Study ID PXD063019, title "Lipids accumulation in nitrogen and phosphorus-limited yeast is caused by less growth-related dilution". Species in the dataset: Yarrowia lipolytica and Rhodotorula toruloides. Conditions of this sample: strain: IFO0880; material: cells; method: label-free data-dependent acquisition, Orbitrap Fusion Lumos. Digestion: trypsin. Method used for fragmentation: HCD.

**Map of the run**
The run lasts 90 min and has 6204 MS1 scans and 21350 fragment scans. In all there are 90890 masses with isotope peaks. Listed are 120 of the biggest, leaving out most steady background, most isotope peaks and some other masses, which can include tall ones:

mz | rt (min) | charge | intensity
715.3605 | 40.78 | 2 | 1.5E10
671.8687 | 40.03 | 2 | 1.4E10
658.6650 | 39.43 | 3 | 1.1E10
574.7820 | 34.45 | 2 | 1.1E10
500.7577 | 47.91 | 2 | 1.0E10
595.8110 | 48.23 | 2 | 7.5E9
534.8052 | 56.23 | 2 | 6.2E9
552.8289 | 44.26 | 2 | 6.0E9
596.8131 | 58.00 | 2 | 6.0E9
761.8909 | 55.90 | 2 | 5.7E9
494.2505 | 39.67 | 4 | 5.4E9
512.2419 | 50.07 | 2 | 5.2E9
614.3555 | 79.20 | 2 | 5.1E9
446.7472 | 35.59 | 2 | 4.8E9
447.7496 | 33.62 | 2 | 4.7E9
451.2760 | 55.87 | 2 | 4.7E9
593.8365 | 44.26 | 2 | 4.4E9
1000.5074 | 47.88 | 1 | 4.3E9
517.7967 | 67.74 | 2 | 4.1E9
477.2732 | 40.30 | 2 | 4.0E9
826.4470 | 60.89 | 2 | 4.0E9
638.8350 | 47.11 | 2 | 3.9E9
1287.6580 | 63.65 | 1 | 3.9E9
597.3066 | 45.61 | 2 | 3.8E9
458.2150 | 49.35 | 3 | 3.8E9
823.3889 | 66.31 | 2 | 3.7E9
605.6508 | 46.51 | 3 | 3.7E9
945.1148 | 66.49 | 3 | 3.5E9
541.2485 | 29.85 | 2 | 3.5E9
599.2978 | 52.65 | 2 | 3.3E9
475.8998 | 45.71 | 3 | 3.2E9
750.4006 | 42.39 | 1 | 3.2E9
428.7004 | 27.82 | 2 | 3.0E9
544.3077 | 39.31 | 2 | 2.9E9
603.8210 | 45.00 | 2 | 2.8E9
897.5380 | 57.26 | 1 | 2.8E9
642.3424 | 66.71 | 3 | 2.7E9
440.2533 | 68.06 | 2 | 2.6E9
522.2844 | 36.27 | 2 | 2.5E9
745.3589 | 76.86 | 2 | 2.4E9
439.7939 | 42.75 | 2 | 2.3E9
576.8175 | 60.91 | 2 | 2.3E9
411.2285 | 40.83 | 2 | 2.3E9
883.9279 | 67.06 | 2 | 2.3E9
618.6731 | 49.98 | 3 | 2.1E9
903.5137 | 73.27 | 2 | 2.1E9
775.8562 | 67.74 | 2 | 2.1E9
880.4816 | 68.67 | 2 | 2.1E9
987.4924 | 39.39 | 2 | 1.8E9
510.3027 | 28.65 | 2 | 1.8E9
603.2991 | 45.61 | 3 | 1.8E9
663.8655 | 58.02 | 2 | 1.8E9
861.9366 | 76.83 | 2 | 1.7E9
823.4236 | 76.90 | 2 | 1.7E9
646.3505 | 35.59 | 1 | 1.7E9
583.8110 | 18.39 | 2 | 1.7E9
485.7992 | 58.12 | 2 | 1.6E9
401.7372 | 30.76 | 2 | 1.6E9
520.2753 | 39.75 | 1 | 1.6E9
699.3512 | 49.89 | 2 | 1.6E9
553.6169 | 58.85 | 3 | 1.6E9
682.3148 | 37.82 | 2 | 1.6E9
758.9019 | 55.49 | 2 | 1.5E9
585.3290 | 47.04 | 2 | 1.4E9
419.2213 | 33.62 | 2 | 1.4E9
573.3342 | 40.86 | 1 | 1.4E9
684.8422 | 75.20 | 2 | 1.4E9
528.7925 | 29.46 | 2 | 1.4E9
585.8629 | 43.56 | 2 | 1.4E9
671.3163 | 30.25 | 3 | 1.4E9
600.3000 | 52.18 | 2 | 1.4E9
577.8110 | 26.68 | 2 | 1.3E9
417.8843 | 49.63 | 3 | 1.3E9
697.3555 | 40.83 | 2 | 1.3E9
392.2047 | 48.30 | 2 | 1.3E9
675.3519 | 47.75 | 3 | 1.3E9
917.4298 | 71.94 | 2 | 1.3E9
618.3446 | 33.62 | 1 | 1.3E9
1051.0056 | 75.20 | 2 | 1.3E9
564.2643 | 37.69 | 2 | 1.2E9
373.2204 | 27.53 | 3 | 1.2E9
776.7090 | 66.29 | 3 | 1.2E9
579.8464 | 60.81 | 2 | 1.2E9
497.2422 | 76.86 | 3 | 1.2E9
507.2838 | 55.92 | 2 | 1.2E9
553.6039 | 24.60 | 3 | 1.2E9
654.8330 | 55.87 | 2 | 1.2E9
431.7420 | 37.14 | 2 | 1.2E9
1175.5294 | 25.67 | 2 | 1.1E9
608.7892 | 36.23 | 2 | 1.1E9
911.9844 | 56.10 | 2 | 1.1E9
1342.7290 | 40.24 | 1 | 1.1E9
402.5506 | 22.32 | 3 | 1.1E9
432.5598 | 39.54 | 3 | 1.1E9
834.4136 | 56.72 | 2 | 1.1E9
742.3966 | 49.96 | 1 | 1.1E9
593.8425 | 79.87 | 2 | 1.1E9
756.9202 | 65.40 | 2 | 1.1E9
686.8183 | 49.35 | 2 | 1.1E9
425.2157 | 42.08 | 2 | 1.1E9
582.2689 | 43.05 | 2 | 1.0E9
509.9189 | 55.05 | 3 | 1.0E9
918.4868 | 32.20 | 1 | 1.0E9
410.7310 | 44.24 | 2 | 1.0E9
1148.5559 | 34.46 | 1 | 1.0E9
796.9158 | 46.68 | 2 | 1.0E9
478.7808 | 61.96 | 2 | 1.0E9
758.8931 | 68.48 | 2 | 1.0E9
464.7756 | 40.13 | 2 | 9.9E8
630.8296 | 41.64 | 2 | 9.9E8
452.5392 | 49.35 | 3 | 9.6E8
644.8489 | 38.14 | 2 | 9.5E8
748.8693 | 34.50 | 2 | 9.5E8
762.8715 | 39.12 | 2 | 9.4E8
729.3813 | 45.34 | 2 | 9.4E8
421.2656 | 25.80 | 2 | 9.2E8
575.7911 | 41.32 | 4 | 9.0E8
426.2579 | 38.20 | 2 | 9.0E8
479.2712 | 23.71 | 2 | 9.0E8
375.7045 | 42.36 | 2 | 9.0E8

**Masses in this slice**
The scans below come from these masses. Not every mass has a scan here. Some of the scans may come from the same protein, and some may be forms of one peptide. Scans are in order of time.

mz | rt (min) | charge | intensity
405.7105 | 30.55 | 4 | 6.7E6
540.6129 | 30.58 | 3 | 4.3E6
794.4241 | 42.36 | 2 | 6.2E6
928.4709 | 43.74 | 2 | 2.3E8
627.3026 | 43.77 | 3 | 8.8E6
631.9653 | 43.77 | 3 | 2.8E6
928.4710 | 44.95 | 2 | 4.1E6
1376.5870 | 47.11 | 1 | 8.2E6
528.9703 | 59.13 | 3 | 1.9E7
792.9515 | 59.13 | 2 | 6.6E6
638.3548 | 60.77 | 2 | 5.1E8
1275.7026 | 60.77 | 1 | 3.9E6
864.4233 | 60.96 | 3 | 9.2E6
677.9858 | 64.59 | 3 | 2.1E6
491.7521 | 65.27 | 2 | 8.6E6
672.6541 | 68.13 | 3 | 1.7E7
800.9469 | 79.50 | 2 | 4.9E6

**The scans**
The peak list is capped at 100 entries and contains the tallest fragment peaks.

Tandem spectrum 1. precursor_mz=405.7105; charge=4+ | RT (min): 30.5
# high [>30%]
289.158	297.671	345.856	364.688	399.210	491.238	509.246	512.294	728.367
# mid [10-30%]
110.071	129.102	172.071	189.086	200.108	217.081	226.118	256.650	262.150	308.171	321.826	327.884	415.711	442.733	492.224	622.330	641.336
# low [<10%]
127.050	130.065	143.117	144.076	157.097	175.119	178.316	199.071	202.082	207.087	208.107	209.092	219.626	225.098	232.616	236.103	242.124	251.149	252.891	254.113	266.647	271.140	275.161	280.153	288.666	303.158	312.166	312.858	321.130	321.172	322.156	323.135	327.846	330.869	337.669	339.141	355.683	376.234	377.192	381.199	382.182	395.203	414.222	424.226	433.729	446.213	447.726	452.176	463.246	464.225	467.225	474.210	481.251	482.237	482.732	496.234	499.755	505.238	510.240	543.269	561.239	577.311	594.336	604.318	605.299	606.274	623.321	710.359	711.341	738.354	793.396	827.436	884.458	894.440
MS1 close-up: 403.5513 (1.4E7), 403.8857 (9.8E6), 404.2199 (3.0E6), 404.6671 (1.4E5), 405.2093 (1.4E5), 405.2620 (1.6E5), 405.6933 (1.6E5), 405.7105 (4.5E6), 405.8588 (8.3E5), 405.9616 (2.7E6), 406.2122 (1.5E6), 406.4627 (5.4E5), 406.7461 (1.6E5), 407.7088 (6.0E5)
Fragment assignments:
y1	175.119
y2	262.150
y3	399.210
y3²⁺	200.108
y4	512.294
y4²⁺	256.650
y5	641.336
y5²⁺	321.172
y6	728.367
y6²⁺	364.688
y7	827.436
y7²⁺	414.222
y8	884.458
y8²⁺	442.733
y9²⁺	499.755
b3	308.171
b4	395.203
b5	509.246
b6	622.330
b8	793.396
y3-H2O	381.199
y3-NH3	382.182
y5-H2O	623.321
y5-H2O²⁺	312.166
y6-H2O	710.359
y6-NH3	711.341
y6-H2O²⁺	355.683
y8-H2O²⁺	433.729
b4-H2O	377.192
b5-H2O	491.238
b5-NH3	492.224
b6-H2O	604.318
b6-NH3	605.299
b6-NH3²⁺	303.158
a2	143.117
a5	481.251
a6	594.336
GV-CO internal	129.102
NG-CO internal	144.076
GV internal	157.097
NG internal	172.071
SE-CO internal	189.086
SE-H2O internal	199.071
SN internal	202.082
HS-H2O internal	207.087
SE internal	217.081
HS internal	225.098
LH internal	251.149
NGV internal	271.140
HSN-H2O internal	321.130
HSN internal	339.141
SELH internal	467.225
immonium H	110.071
Plausible peptides:
  GLHSNINGVSELHSR | confident, 99%

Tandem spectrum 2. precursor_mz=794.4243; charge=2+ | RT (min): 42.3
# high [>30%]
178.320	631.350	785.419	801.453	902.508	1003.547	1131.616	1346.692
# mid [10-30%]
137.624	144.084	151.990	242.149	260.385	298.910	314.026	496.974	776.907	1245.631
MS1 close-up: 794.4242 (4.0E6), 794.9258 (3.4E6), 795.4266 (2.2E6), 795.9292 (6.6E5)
Fragment assignments:
y5	631.350
y7	801.453
y8	902.508
y9	1003.547
y10	1131.616
y11	1245.631
y12	1346.692
b2	242.149
precursor-H2O²⁺	785.419
Plausible peptides:
  QLTNQTTGLTNQIR | confident, 99%

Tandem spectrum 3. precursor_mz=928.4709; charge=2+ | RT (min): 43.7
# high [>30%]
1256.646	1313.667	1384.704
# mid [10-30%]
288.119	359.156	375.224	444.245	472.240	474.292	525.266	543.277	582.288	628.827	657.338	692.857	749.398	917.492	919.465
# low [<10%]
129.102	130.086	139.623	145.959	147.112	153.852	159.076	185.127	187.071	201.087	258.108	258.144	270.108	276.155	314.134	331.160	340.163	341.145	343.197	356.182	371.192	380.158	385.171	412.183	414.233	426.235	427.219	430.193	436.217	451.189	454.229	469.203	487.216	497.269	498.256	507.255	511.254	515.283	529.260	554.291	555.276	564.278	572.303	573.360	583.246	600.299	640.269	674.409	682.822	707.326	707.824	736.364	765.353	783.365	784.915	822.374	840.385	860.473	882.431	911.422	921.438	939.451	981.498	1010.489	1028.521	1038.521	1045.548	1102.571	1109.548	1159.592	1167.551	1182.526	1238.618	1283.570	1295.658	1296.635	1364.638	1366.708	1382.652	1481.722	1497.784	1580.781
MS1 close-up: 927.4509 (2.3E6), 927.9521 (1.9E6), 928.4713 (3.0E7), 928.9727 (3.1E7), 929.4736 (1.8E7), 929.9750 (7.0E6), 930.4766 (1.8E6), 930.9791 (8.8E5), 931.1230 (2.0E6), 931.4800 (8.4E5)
Fragment assignments:
y1	147.112
y2	276.155
y3	375.224
y4	474.292
y5	573.360
y6	674.409
y8	860.473
y9	917.492
y10	1045.548
y11	1102.571
y12	1159.592
y13	1256.646
y13²⁺	628.827
y14	1313.667
y14²⁺	657.338
y15	1384.704
y15²⁺	692.857
y16	1497.784
y16²⁺	749.398
y17²⁺	784.915
b2	159.076
b3	288.119
b4	359.156
b5	472.240
b6	543.277
b7	600.299
b11	939.451
b14	1182.526
b16	1382.652
b17	1481.722
b18	1580.781
y1-H2O	129.102
y1-NH3	130.086
y2-H2O	258.144
y10-NH3	1028.521
y14-H2O	1295.658
y14-NH3	1296.635
b3-H2O	270.108
b4-H2O	341.145
b5-H2O	454.229
b6-H2O	525.266
b7-H2O	582.288
b9-H2O	736.364
b11-H2O	921.438
b16-H2O	1364.638
a4	331.160
a5	444.245
a6	515.283
a7	572.303
precursor-H2O²⁺	919.465
AL internal	185.127
GE internal	187.071
EA internal	201.087
GEA internal	258.108
PGGQ internal	340.163
GEAL internal	371.192
Plausible peptides:
  TGEALAGPGGQGGETVVVEK | confident, 99%

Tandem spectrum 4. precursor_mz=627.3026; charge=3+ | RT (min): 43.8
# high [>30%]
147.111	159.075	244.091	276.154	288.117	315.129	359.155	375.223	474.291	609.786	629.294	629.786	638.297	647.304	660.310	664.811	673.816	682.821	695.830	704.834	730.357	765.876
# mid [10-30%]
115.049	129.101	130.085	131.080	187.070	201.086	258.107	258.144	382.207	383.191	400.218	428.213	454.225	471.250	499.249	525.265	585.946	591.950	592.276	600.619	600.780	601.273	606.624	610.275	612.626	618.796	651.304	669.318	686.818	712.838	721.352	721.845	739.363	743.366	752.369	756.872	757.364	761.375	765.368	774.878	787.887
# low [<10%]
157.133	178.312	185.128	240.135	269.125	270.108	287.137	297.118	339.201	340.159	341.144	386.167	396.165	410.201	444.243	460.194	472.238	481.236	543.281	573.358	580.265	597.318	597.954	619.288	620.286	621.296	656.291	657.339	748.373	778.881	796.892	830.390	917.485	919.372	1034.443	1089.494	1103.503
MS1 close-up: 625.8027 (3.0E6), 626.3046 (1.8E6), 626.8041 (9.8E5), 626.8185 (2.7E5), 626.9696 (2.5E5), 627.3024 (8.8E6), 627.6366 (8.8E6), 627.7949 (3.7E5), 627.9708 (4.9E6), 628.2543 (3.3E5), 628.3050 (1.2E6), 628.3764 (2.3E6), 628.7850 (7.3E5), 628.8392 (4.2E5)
Relative to scan 3, this peptide measures about 23.96 Da heavier. The peaks in common include that scan's b4, b5, b6, y1, y2, y3, y4 and y5. Moved by the same mass, divided by the ion's charge: that scan's y14²⁺ to 669.318, y15²⁺ to 704.834, y16²⁺ to 761.375, y17²⁺ to 796.892.
Fragment assignments:
y1	147.111
y2	276.154
y3	375.223
y4	474.291
y5	573.358
y12²⁺	592.276
y14²⁺	669.318
y15²⁺	704.834
y16²⁺	761.375
y17²⁺	796.892
b2	159.075
b3	288.117
b4	359.155
b5	472.238
b6	543.281
y1-H2O	129.101
y1-NH3	130.085
y2-H2O	258.144
y14-H2O²⁺	660.310
y15-H2O²⁺	695.830
y16-H2O²⁺	752.369
y17-H2O²⁺	787.887
b3-H2O	270.108
b4-H2O	341.144
b5-H2O	454.225
b6-H2O	525.265
a2	131.080
a5	444.243
precursor-H2O³⁺	621.296
GEA internal	258.107
GPGG internal	269.125
LAGP internal	339.201
PGGQ internal	340.159
Plausible peptides:
  TGEALAGPGGQGGETVVVEK with an aluminium ion in place of three protons (+23.958 Da) (unlocalised) | fairly confident, 90%

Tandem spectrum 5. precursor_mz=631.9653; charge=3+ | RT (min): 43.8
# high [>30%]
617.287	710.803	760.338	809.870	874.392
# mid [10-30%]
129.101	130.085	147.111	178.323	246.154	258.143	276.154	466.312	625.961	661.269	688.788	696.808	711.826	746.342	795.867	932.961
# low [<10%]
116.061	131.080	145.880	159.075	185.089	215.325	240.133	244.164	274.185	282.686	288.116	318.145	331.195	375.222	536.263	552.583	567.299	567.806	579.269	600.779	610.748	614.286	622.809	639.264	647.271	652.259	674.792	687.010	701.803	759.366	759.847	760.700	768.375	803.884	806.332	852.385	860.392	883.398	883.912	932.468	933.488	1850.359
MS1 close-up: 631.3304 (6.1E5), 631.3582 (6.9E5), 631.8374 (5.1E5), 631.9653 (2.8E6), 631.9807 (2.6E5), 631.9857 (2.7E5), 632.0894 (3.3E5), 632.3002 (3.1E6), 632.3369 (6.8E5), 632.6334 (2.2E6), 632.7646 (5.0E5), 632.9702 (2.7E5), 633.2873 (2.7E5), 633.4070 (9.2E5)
Fragment assignments:
y1	147.111
y2	276.154
y3	375.222
y15²⁺	711.826
y16²⁺	768.375
y17²⁺	803.884
y17³⁺	536.263
y18³⁺	579.269
b2	159.075
b3	288.116
y1-H2O	129.101
y1-NH3	130.085
y2-H2O	258.143
y16-H2O²⁺	759.366
y16-NH3²⁺	759.847
a2	131.080
precursor-H2O³⁺	625.961
Plausible peptides:
  TGEALAGPGGQGGETVVVEK with a calcium ion in place of two protons (+37.947 Da); the site is not settled | tentative, 40%

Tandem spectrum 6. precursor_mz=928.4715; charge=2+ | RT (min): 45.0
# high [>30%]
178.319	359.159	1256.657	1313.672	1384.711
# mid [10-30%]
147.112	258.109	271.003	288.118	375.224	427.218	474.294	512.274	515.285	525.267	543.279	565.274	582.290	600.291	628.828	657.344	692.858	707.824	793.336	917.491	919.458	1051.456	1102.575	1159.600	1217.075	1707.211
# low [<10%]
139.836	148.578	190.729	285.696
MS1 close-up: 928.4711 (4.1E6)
The same precursor as scan 3. Recurring here: that scan's y11, y12, y13, y13²⁺, y14, y14²⁺, y15 and y15²⁺.
Fragment assignments:
y1	147.112
y3	375.224
y4	474.294
y9	917.491
y11	1102.575
y12	1159.600
y13	1256.657
y13²⁺	628.828
y14	1313.672
y14²⁺	657.344
y15	1384.711
y15²⁺	692.858
b3	288.118
b4	359.159
b6	543.279
b6-H2O	525.267
b7-H2O	582.290
a6	515.285
precursor-H2O²⁺	919.458
GEA internal	258.109
Plausible peptides:
  TGEALAGPGGQGGETVVVEK | confident, 99%

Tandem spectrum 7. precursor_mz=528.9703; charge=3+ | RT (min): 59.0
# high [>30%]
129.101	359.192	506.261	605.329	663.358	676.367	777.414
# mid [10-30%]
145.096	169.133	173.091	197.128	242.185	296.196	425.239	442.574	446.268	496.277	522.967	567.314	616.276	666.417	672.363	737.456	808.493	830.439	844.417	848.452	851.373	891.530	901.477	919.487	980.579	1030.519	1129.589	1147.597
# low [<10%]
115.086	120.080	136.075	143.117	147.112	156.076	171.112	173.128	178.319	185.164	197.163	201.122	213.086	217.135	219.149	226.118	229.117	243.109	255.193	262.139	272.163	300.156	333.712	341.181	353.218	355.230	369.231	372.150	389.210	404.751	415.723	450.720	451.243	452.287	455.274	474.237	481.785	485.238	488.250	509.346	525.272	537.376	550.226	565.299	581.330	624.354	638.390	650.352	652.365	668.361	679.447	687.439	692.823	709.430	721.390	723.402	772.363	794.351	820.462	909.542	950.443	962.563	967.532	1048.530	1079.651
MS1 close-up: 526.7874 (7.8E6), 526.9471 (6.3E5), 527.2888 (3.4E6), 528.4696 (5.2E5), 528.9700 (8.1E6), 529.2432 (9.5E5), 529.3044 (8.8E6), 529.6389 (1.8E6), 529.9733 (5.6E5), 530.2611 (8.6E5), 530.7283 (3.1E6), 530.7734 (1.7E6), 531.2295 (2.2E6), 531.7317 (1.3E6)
Fragment assignments:
y1	147.112
y2	262.139
y3	359.192
y4	506.261
y5	605.329
y6	676.367
y7	777.414
y7²⁺	389.210
y8	848.452
y9	919.487
y10	1048.530
y11	1147.597
y13²⁺	672.363
b2	242.185
b5	537.376
b6	666.417
b6²⁺	333.712
b7	737.456
b7²⁺	369.231
b8	808.493
b8²⁺	404.751
b9	909.542
b9²⁺	455.274
b10	980.579
b11	1079.651
y1-H2O	129.101
y3-H2O	341.181
y4-H2O	488.250
y8-H2O	830.439
y8-H2O²⁺	415.723
y9-H2O	901.477
y9-H2O²⁺	451.243
y10-H2O	1030.519
y11-H2O	1129.589
y11-H2O²⁺	565.299
y13-H2O²⁺	663.358
b9-H2O	891.530
b9-H2O²⁺	446.268
b10-H2O	962.563
b10-H2O²⁺	481.785
precursor-H2O³⁺	522.967
AV-CO internal	143.117
AT-CO internal	145.096
PV-CO internal	169.133
AV internal	171.112
AT internal	173.091
PV internal	197.128
VE-CO internal	201.122
PD internal	213.086
VE internal	229.117
PVV internal	296.196
VEA internal	300.156
PVVE internal	425.239
PVVEA internal	496.277
PVVEAA internal	567.314
immonium F	120.080
Plausible peptides:
  IKPVVEAATAVFPDK | confident, 99%

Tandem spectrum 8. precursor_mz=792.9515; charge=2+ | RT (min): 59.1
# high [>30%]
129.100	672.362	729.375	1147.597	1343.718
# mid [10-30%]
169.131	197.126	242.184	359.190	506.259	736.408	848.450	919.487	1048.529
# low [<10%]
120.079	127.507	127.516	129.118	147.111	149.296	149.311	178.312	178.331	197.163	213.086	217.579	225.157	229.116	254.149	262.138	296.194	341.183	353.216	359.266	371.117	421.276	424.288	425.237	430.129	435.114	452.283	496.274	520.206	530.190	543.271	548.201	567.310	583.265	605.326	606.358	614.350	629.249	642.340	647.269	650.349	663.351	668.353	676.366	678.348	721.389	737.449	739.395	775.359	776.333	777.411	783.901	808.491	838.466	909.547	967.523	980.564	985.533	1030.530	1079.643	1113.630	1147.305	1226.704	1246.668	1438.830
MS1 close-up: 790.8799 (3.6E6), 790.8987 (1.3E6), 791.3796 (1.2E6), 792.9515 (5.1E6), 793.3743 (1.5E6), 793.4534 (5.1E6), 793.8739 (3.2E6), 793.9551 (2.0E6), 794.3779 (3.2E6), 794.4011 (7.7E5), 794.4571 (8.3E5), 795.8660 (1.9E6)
Same neutral mass as scan 7, at another charge and at about the same time. Recurring here: scan 7's y5, y6, y7, y8, y9, y10, y11 and y13²⁺.
Fragment assignments:
y1	147.111
y2	262.138
y3	359.190
y4	506.259
y5	605.326
y6	676.366
y7	777.411
y8	848.450
y9	919.487
y10	1048.529
y11	1147.597
y12	1246.668
y13	1343.718
y13²⁺	672.362
y14²⁺	736.408
b2	242.184
b7	737.449
b8	808.491
b9	909.547
b10	980.564
b11	1079.643
b12	1226.704
y1-H2O	129.100
y3-H2O	341.183
y10-H2O	1030.530
y13-H2O²⁺	663.351
b2-NH3	225.157
b4-NH3	421.276
PV-CO internal	169.131
PV internal	197.126
PD internal	213.086
VE internal	229.116
PVV internal	296.194
KPVV internal	424.288
PVVE internal	425.237
PVVEA internal	496.274
PVVEAA internal	567.310
immonium F	120.079
Plausible peptides:
  IKPVVEAATAVFPDK | confident, 99%

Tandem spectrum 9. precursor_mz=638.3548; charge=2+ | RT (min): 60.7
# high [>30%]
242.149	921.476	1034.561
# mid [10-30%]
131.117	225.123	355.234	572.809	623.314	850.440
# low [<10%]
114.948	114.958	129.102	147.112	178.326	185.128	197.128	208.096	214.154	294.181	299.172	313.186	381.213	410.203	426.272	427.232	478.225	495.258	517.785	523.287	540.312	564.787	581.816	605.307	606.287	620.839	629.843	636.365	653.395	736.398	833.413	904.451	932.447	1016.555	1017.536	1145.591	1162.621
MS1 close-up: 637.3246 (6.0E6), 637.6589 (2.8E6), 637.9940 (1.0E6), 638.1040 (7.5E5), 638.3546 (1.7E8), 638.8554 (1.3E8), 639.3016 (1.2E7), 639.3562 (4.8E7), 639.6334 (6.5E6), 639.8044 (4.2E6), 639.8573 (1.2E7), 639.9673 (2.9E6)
Fragment assignments:
y1	147.112
y2	294.181
y3	381.213
y4	495.258
y5	623.314
y6	736.398
y7	850.440
y8	921.476
y9	1034.561
y9²⁺	517.785
y10	1162.621
y10²⁺	581.816
b2	242.149
b3	355.234
b4	426.272
b5	540.312
b6	653.395
y1-H2O	129.102
y4-NH3	478.225
y5-H2O	605.307
y5-NH3	606.287
y7-NH3	833.413
y8-NH3	904.451
y9-H2O	1016.555
y9-NH3	1017.536
y10-NH3	1145.591
y10-H2O²⁺	572.809
b2-NH3	225.123
b5-NH3	523.287
b6-NH3	636.365
a2	214.154
precursor-NH3²⁺	629.843
IA internal	185.128
IAN internal	299.172
QIA internal	313.186
QIAN internal	427.232
Plausible peptides:
  LQIANLQNSFK | confident, 99%

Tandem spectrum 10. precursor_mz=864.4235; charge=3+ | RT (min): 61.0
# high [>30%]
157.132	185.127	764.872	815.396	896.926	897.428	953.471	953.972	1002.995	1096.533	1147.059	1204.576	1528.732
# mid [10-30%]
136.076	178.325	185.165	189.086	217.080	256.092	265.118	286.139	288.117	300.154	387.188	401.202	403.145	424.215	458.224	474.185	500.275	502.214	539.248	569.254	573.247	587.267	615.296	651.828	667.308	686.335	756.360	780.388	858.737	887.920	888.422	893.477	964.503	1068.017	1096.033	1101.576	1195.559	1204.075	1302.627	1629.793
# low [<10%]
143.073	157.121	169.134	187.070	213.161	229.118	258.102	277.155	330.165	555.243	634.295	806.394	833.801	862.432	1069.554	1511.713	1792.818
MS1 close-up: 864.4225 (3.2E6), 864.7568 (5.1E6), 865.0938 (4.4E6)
Fragment assignments:
y3	424.215
y4	539.248
y5	667.308
y6	780.388
y7	893.477
y8	964.503
y9	1101.576
y11	1302.627
y11²⁺	651.828
y13	1528.732
y13²⁺	764.872
y14	1629.793
y14²⁺	815.396
y15	1792.818
y15²⁺	896.926
y16²⁺	953.471
y17²⁺	1002.995
y19²⁺	1096.033
y21²⁺	1204.075
b2	185.127
b3	300.154
b4	401.202
b5	458.224
b6	587.267
b7	686.335
y13-NH3	1511.713
y13-NH3²⁺	756.360
y14-H2O²⁺	806.394
y15-H2O²⁺	887.920
y15-NH3²⁺	888.422
y21-NH3²⁺	1195.559
b6-H2O	569.254
b17-H2O²⁺	897.428
b18-H2O²⁺	953.972
a2	157.132
precursor-NH3³⁺	858.737
VI-CO internal	185.165
GE internal	187.070
DT-CO internal	189.086
VI internal	213.161
DT internal	217.080
ID internal	229.118
YT internal	265.118
IY internal	277.155
GEV internal	286.139
TGE internal	288.117
IDT internal	330.165
IDTG internal	387.188
DTGE internal	403.145
immonium Y	136.076
y19²⁺ isotope	1096.533
Plausible peptides:
  AIDTGEVIYTPESNHALLQDNYK | confident, 99%

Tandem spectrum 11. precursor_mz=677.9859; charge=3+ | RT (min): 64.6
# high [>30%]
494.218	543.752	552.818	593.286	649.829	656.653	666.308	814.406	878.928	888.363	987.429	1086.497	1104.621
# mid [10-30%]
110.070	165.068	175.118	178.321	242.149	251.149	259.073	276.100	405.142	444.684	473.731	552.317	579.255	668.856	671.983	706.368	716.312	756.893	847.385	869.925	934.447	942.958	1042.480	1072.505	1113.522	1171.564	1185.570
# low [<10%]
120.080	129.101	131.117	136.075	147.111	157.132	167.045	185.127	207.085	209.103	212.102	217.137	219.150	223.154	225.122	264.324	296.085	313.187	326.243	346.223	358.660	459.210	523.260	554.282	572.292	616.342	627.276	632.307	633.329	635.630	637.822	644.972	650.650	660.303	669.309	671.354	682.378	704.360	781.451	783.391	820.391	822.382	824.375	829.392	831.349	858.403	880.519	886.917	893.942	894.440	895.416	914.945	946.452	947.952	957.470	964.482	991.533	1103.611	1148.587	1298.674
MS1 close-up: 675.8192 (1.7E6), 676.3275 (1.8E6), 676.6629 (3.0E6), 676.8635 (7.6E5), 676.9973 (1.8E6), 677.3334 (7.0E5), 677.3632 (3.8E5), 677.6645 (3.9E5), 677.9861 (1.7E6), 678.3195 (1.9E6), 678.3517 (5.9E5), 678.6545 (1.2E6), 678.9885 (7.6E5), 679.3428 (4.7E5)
Fragment assignments:
y1	175.118
y5	579.255
y6	716.312
y6²⁺	358.660
y8	888.363
y8²⁺	444.684
y9	987.429
y9²⁺	494.218
y10	1086.497
y10²⁺	543.752
y11	1185.570
y11²⁺	593.286
y12²⁺	649.829
y13²⁺	706.368
y14²⁺	756.893
y15²⁺	814.406
y16²⁺	878.928
y17²⁺	942.958
b2	276.100
b3	405.142
b7	847.385
b8	946.452
y16-H2O²⁺	869.925
y17-NH3²⁺	934.447
b2-CH4SO	212.102
b2-NH3	259.073
b7-CH4SO	783.391
precursor-CH4SO³⁺	656.653
precursor-H2O³⁺	671.983
LLV internal	326.243
EDTL internal	459.210
immonium H	110.070
Plausible peptides:
  M(ox)QEDTLLVVVGDHGMTDR | confident, 99%

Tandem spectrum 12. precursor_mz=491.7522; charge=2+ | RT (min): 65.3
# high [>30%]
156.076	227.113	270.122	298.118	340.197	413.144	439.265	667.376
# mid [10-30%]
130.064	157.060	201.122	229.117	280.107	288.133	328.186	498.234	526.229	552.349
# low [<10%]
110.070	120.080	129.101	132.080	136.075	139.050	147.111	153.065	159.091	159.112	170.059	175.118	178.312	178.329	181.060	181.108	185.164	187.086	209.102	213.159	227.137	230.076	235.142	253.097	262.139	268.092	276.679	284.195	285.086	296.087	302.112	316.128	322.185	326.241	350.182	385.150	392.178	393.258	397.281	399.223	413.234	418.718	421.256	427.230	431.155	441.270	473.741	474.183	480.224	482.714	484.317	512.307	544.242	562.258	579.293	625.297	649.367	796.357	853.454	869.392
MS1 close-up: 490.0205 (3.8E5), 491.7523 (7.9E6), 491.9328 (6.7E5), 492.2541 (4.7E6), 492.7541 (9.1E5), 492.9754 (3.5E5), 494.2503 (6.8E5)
Fragment assignments:
y1	156.076
y2	227.113
y3	340.197
y4	439.265
y5	552.349
y5²⁺	276.679
y6	667.376
y7	853.454
y7²⁺	427.230
b2	316.128
b3	431.155
b4	544.242
y2-H2O	209.102
y3-H2O	322.185
y4-H2O	421.256
y6-H2O	649.367
b2-H2O	298.118
b3-H2O	413.144
b4-H2O	526.229
b5-H2O	625.297
a2	288.133
IV-CO internal	185.164
DI-CO internal	201.122
IV internal	213.159
DI internal	229.117
VIA internal	284.195
WD internal	302.112
IVI internal	326.241
DIV internal	328.186
IVIA internal	397.281
DIVI internal	441.270
immonium H	110.070
immonium W	159.091
Plausible peptides:
  EWDIVIAH | confident, 99%

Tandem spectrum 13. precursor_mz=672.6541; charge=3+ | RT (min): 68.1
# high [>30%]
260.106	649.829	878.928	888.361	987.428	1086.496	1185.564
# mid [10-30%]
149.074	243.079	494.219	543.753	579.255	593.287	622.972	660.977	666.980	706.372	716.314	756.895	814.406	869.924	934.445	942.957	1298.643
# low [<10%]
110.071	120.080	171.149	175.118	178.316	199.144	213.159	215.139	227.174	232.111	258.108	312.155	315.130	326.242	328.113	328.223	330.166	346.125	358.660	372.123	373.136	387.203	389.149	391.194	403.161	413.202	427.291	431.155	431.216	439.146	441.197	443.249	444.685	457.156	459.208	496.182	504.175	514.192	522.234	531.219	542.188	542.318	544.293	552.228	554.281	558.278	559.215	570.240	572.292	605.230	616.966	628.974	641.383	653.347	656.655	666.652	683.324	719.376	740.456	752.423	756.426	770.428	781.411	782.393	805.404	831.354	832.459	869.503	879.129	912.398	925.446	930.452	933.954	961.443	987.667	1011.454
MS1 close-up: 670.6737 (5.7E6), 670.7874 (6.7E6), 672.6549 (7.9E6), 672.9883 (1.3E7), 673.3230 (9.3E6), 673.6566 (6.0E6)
Relative to scan 11, this peptide measures about 16.00 Da lighter. The peaks in common include scan 11's y11, y11²⁺, y12²⁺, y13²⁺, y14²⁺, y15²⁺, y16²⁺ and y17²⁺. Shifted by that mass: scan 11's b2 to 260.106, b3 to 389.149, b8 to 930.452.
Fragment assignments:
y1	175.118
y3	391.194
y4	522.234
y5	579.255
y6	716.314
y6²⁺	358.660
y8	888.361
y8²⁺	444.685
y9	987.428
y9²⁺	494.219
y10	1086.496
y10²⁺	543.753
y11	1185.564
y11²⁺	593.287
y12	1298.643
y12²⁺	649.829
y13²⁺	706.372
y14²⁺	756.895
y15²⁺	814.406
y16²⁺	878.928
y17²⁺	942.957
y17³⁺	628.974
b2	260.106
b3	389.149
b4	504.175
b8	930.452
y15-H2O²⁺	805.404
y16-H2O²⁺	869.924
y17-H2O²⁺	933.954
y17-NH3²⁺	934.445
b2-NH3	243.079
b3-NH3	372.123
a2	232.111
precursor-H2O³⁺	666.652
precursor-NH3³⁺	666.980
VV-CO internal	171.149
VV internal	199.144
LV internal	213.159
TL internal	215.139
LL internal	227.174
QE internal	258.108
DTL-H2O internal	312.155
LLV internal	326.242
EDT-H2O internal	328.113
TLL internal	328.223
DTL internal	330.166
EDT internal	346.125
QED internal	373.136
TLLV internal	427.291
DTLL internal	443.249
EDTL internal	459.208
immonium H	110.071
Plausible peptides:
  MQEDTLLVVVGDHGMTDR | confident, 99%

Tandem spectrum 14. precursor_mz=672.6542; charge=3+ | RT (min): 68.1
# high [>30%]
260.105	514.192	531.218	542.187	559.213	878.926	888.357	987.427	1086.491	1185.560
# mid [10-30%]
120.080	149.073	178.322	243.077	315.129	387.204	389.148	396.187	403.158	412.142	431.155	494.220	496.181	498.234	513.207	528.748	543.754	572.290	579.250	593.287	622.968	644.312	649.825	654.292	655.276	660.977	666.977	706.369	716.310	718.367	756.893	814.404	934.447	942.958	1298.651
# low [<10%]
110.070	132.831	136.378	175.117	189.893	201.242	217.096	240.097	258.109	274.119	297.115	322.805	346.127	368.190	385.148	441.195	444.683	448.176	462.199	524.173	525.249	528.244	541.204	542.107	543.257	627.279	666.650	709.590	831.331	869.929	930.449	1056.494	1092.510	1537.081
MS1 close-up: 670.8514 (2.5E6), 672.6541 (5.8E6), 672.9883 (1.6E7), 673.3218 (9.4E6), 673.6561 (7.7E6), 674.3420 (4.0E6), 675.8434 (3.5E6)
Same precursor as scan 13 and at about the same time. The peaks in common include that scan's y11²⁺, y12, y12²⁺, y13²⁺, y14²⁺, y15²⁺, y16²⁺ and y17²⁺.
Fragment assignments:
y1	175.117
y5	579.250
y6	716.310
y7	831.331
y8	888.357
y8²⁺	444.683
y9	987.427
y9²⁺	494.220
y10	1086.491
y10²⁺	543.754
y11	1185.560
y11²⁺	593.287
y12	1298.651
y12²⁺	649.825
y13²⁺	706.369
y14²⁺	756.893
y15²⁺	814.404
y16²⁺	878.926
y17²⁺	942.958
b2	260.105
b3	389.148
b8	930.449
y16-H2O²⁺	869.929
y17-NH3²⁺	934.447
b2-NH3	243.077
precursor-H2O³⁺	666.650
precursor-NH3³⁺	666.977
QE-H2O internal	240.097
QE internal	258.109
immonium H	110.070
Plausible peptides:
  MQEDTLLVVVGDHGMTDR | confident, 99%

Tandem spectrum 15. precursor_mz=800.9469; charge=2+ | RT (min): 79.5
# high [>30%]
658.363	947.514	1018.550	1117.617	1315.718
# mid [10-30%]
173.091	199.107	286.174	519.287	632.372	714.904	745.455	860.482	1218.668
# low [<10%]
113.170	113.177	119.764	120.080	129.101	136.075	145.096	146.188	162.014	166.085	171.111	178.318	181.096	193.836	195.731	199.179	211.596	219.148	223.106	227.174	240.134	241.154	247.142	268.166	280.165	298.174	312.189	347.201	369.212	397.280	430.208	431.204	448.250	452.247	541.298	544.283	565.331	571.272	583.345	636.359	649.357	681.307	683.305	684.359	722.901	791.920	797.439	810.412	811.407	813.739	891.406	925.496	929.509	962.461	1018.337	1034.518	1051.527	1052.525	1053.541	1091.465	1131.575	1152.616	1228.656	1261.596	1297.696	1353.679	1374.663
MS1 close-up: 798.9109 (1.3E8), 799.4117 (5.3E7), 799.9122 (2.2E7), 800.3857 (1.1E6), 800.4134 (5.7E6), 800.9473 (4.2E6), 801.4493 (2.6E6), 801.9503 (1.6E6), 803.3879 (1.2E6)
Fragment assignments:
y3	347.201
y4	448.250
y5	519.287
y6	632.372
y7	745.455
y8	860.482
y9	947.514
y10	1018.550
y11	1117.617
y12	1218.668
y13	1315.718
y13²⁺	658.363
y14²⁺	714.904
b2	173.091
b3	286.174
b6	583.345
y9-H2O	929.509
y13-H2O²⁺	649.357
b3-H2O	268.166
b6-H2O	565.331
a2	145.096
VA internal	171.111
PT-H2O internal	181.096
PT internal	199.107
IL-CO internal	199.179
IL internal	227.174
PTV-H2O internal	280.165
PTV internal	298.174
LPT internal	312.189
PTVA internal	369.212
PTVASD internal	571.272
Plausible peptides:
  TALPTVASDILATTAR | confident, 99%

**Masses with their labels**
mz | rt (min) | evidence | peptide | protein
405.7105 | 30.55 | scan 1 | GLHSNINGVSELHSR | BY PROTMAP: gi|342320670|gb|EGU12609.1| Proteophosphoglycan ppg4 [Rhodotorula glutinis ATCC 204091] (A0A0K3C8L8)
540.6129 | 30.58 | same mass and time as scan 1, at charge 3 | GLHSNINGVSELHSR | BY PROTMAP: gi|342320670|gb|EGU12609.1| Proteophosphoglycan ppg4 [Rhodotorula glutinis ATCC 204091] (A0A0K3C8L8)
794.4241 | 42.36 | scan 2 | QLTNQTTGLTNQIR | BY PROTMAP: gi|342320670|gb|EGU12609.1| Proteophosphoglycan ppg4 [Rhodotorula glutinis ATCC 204091] (A0A0K3C8L8)
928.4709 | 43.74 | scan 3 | TGEALAGPGGQGGETVVVEK | BY PROTMAP: gi|342320670|gb|EGU12609.1| Proteophosphoglycan ppg4 [Rhodotorula glutinis ATCC 204091] (A0A0K3C8L8)
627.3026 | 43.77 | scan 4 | TGEALAGPGGQGGETVVVEK, carrying an aluminium ion in place of three protons (+23.958 Da) at an undetermined site | BY PROTMAP: gi|342320670|gb|EGU12609.1| Proteophosphoglycan ppg4 [Rhodotorula glutinis ATCC 204091] (A0A0K3C8L8)
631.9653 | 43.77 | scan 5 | TGEALAGPGGQGGETVVVEK with a calcium ion in place of two protons (+37.947 Da); the site is not settled (only a guess) | BY PROTMAP: gi|342320670|gb|EGU12609.1| Proteophosphoglycan ppg4 [Rhodotorula glutinis ATCC 204091] (A0A0K3C8L8), if the peptide is right
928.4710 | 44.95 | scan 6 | TGEALAGPGGQGGETVVVEK | BY PROTMAP: gi|342320670|gb|EGU12609.1| Proteophosphoglycan ppg4 [Rhodotorula glutinis ATCC 204091] (A0A0K3C8L8)
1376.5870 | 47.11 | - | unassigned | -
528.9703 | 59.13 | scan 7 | IKPVVEAATAVFPDK | BY PROTMAP: gi|342320670|gb|EGU12609.1| Proteophosphoglycan ppg4 [Rhodotorula glutinis ATCC 204091] (A0A0K3C8L8)
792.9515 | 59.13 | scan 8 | IKPVVEAATAVFPDK | BY PROTMAP: gi|342320670|gb|EGU12609.1| Proteophosphoglycan ppg4 [Rhodotorula glutinis ATCC 204091] (A0A0K3C8L8)
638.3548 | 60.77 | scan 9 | LQIANLQNSFK | BY PROTMAP: gi|342320670|gb|EGU12609.1| Proteophosphoglycan ppg4 [Rhodotorula glutinis ATCC 204091] (A0A0K3C8L8)
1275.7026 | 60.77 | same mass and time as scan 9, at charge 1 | LQIANLQNSFK | BY PROTMAP: gi|342320670|gb|EGU12609.1| Proteophosphoglycan ppg4 [Rhodotorula glutinis ATCC 204091] (A0A0K3C8L8)
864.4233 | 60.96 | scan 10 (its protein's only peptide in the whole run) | AIDTGEVIYTPESNHALLQDNYK | Receptor-activated Ca2+-permeable cation channel (A0A2S9ZW45) (rests on one peptide)
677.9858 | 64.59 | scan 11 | M(ox)QEDTLLVVVGDHGMTDR | FGENESH: predicted gene_2.465 protein (A0A0K3CA79)
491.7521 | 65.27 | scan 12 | EWDIVIAH | FGENESH: predicted gene_2.465 protein (A0A0K3CA79)
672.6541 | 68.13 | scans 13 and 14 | MQEDTLLVVVGDHGMTDR | FGENESH: predicted gene_2.465 protein (A0A0K3CA79)
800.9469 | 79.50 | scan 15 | TALPTVASDILATTAR | BY PROTMAP: gi|342320670|gb|EGU12609.1| Proteophosphoglycan ppg4 [Rhodotorula glutinis ATCC 204091] (A0A0K3C8L8)

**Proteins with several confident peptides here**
- Scans 1, 2, 3, 4, 6, 7, 8, 9 and 15: 6 peptides of BY PROTMAP: gi|342320670|gb|EGU12609.1| Proteophosphoglycan ppg4 [Rhodotorula glutinis ATCC 204091] (FGENESH: predicted gene_1.681, A0A0K3C8L8). These scans cover residues 145-159, 178-191, 216-226, 610-625, 919-933 and 1074-1093 of its 1120 residues. Scan 5 may belong here too.
- Scans 11, 12, 13 and 14: 2 peptides of FGENESH: predicted gene_2.465 protein (FGENESH: predicted gene_2.465, A0A0K3CA79). These scans cover residues 261-268 and 304-321 of its 1129 residues.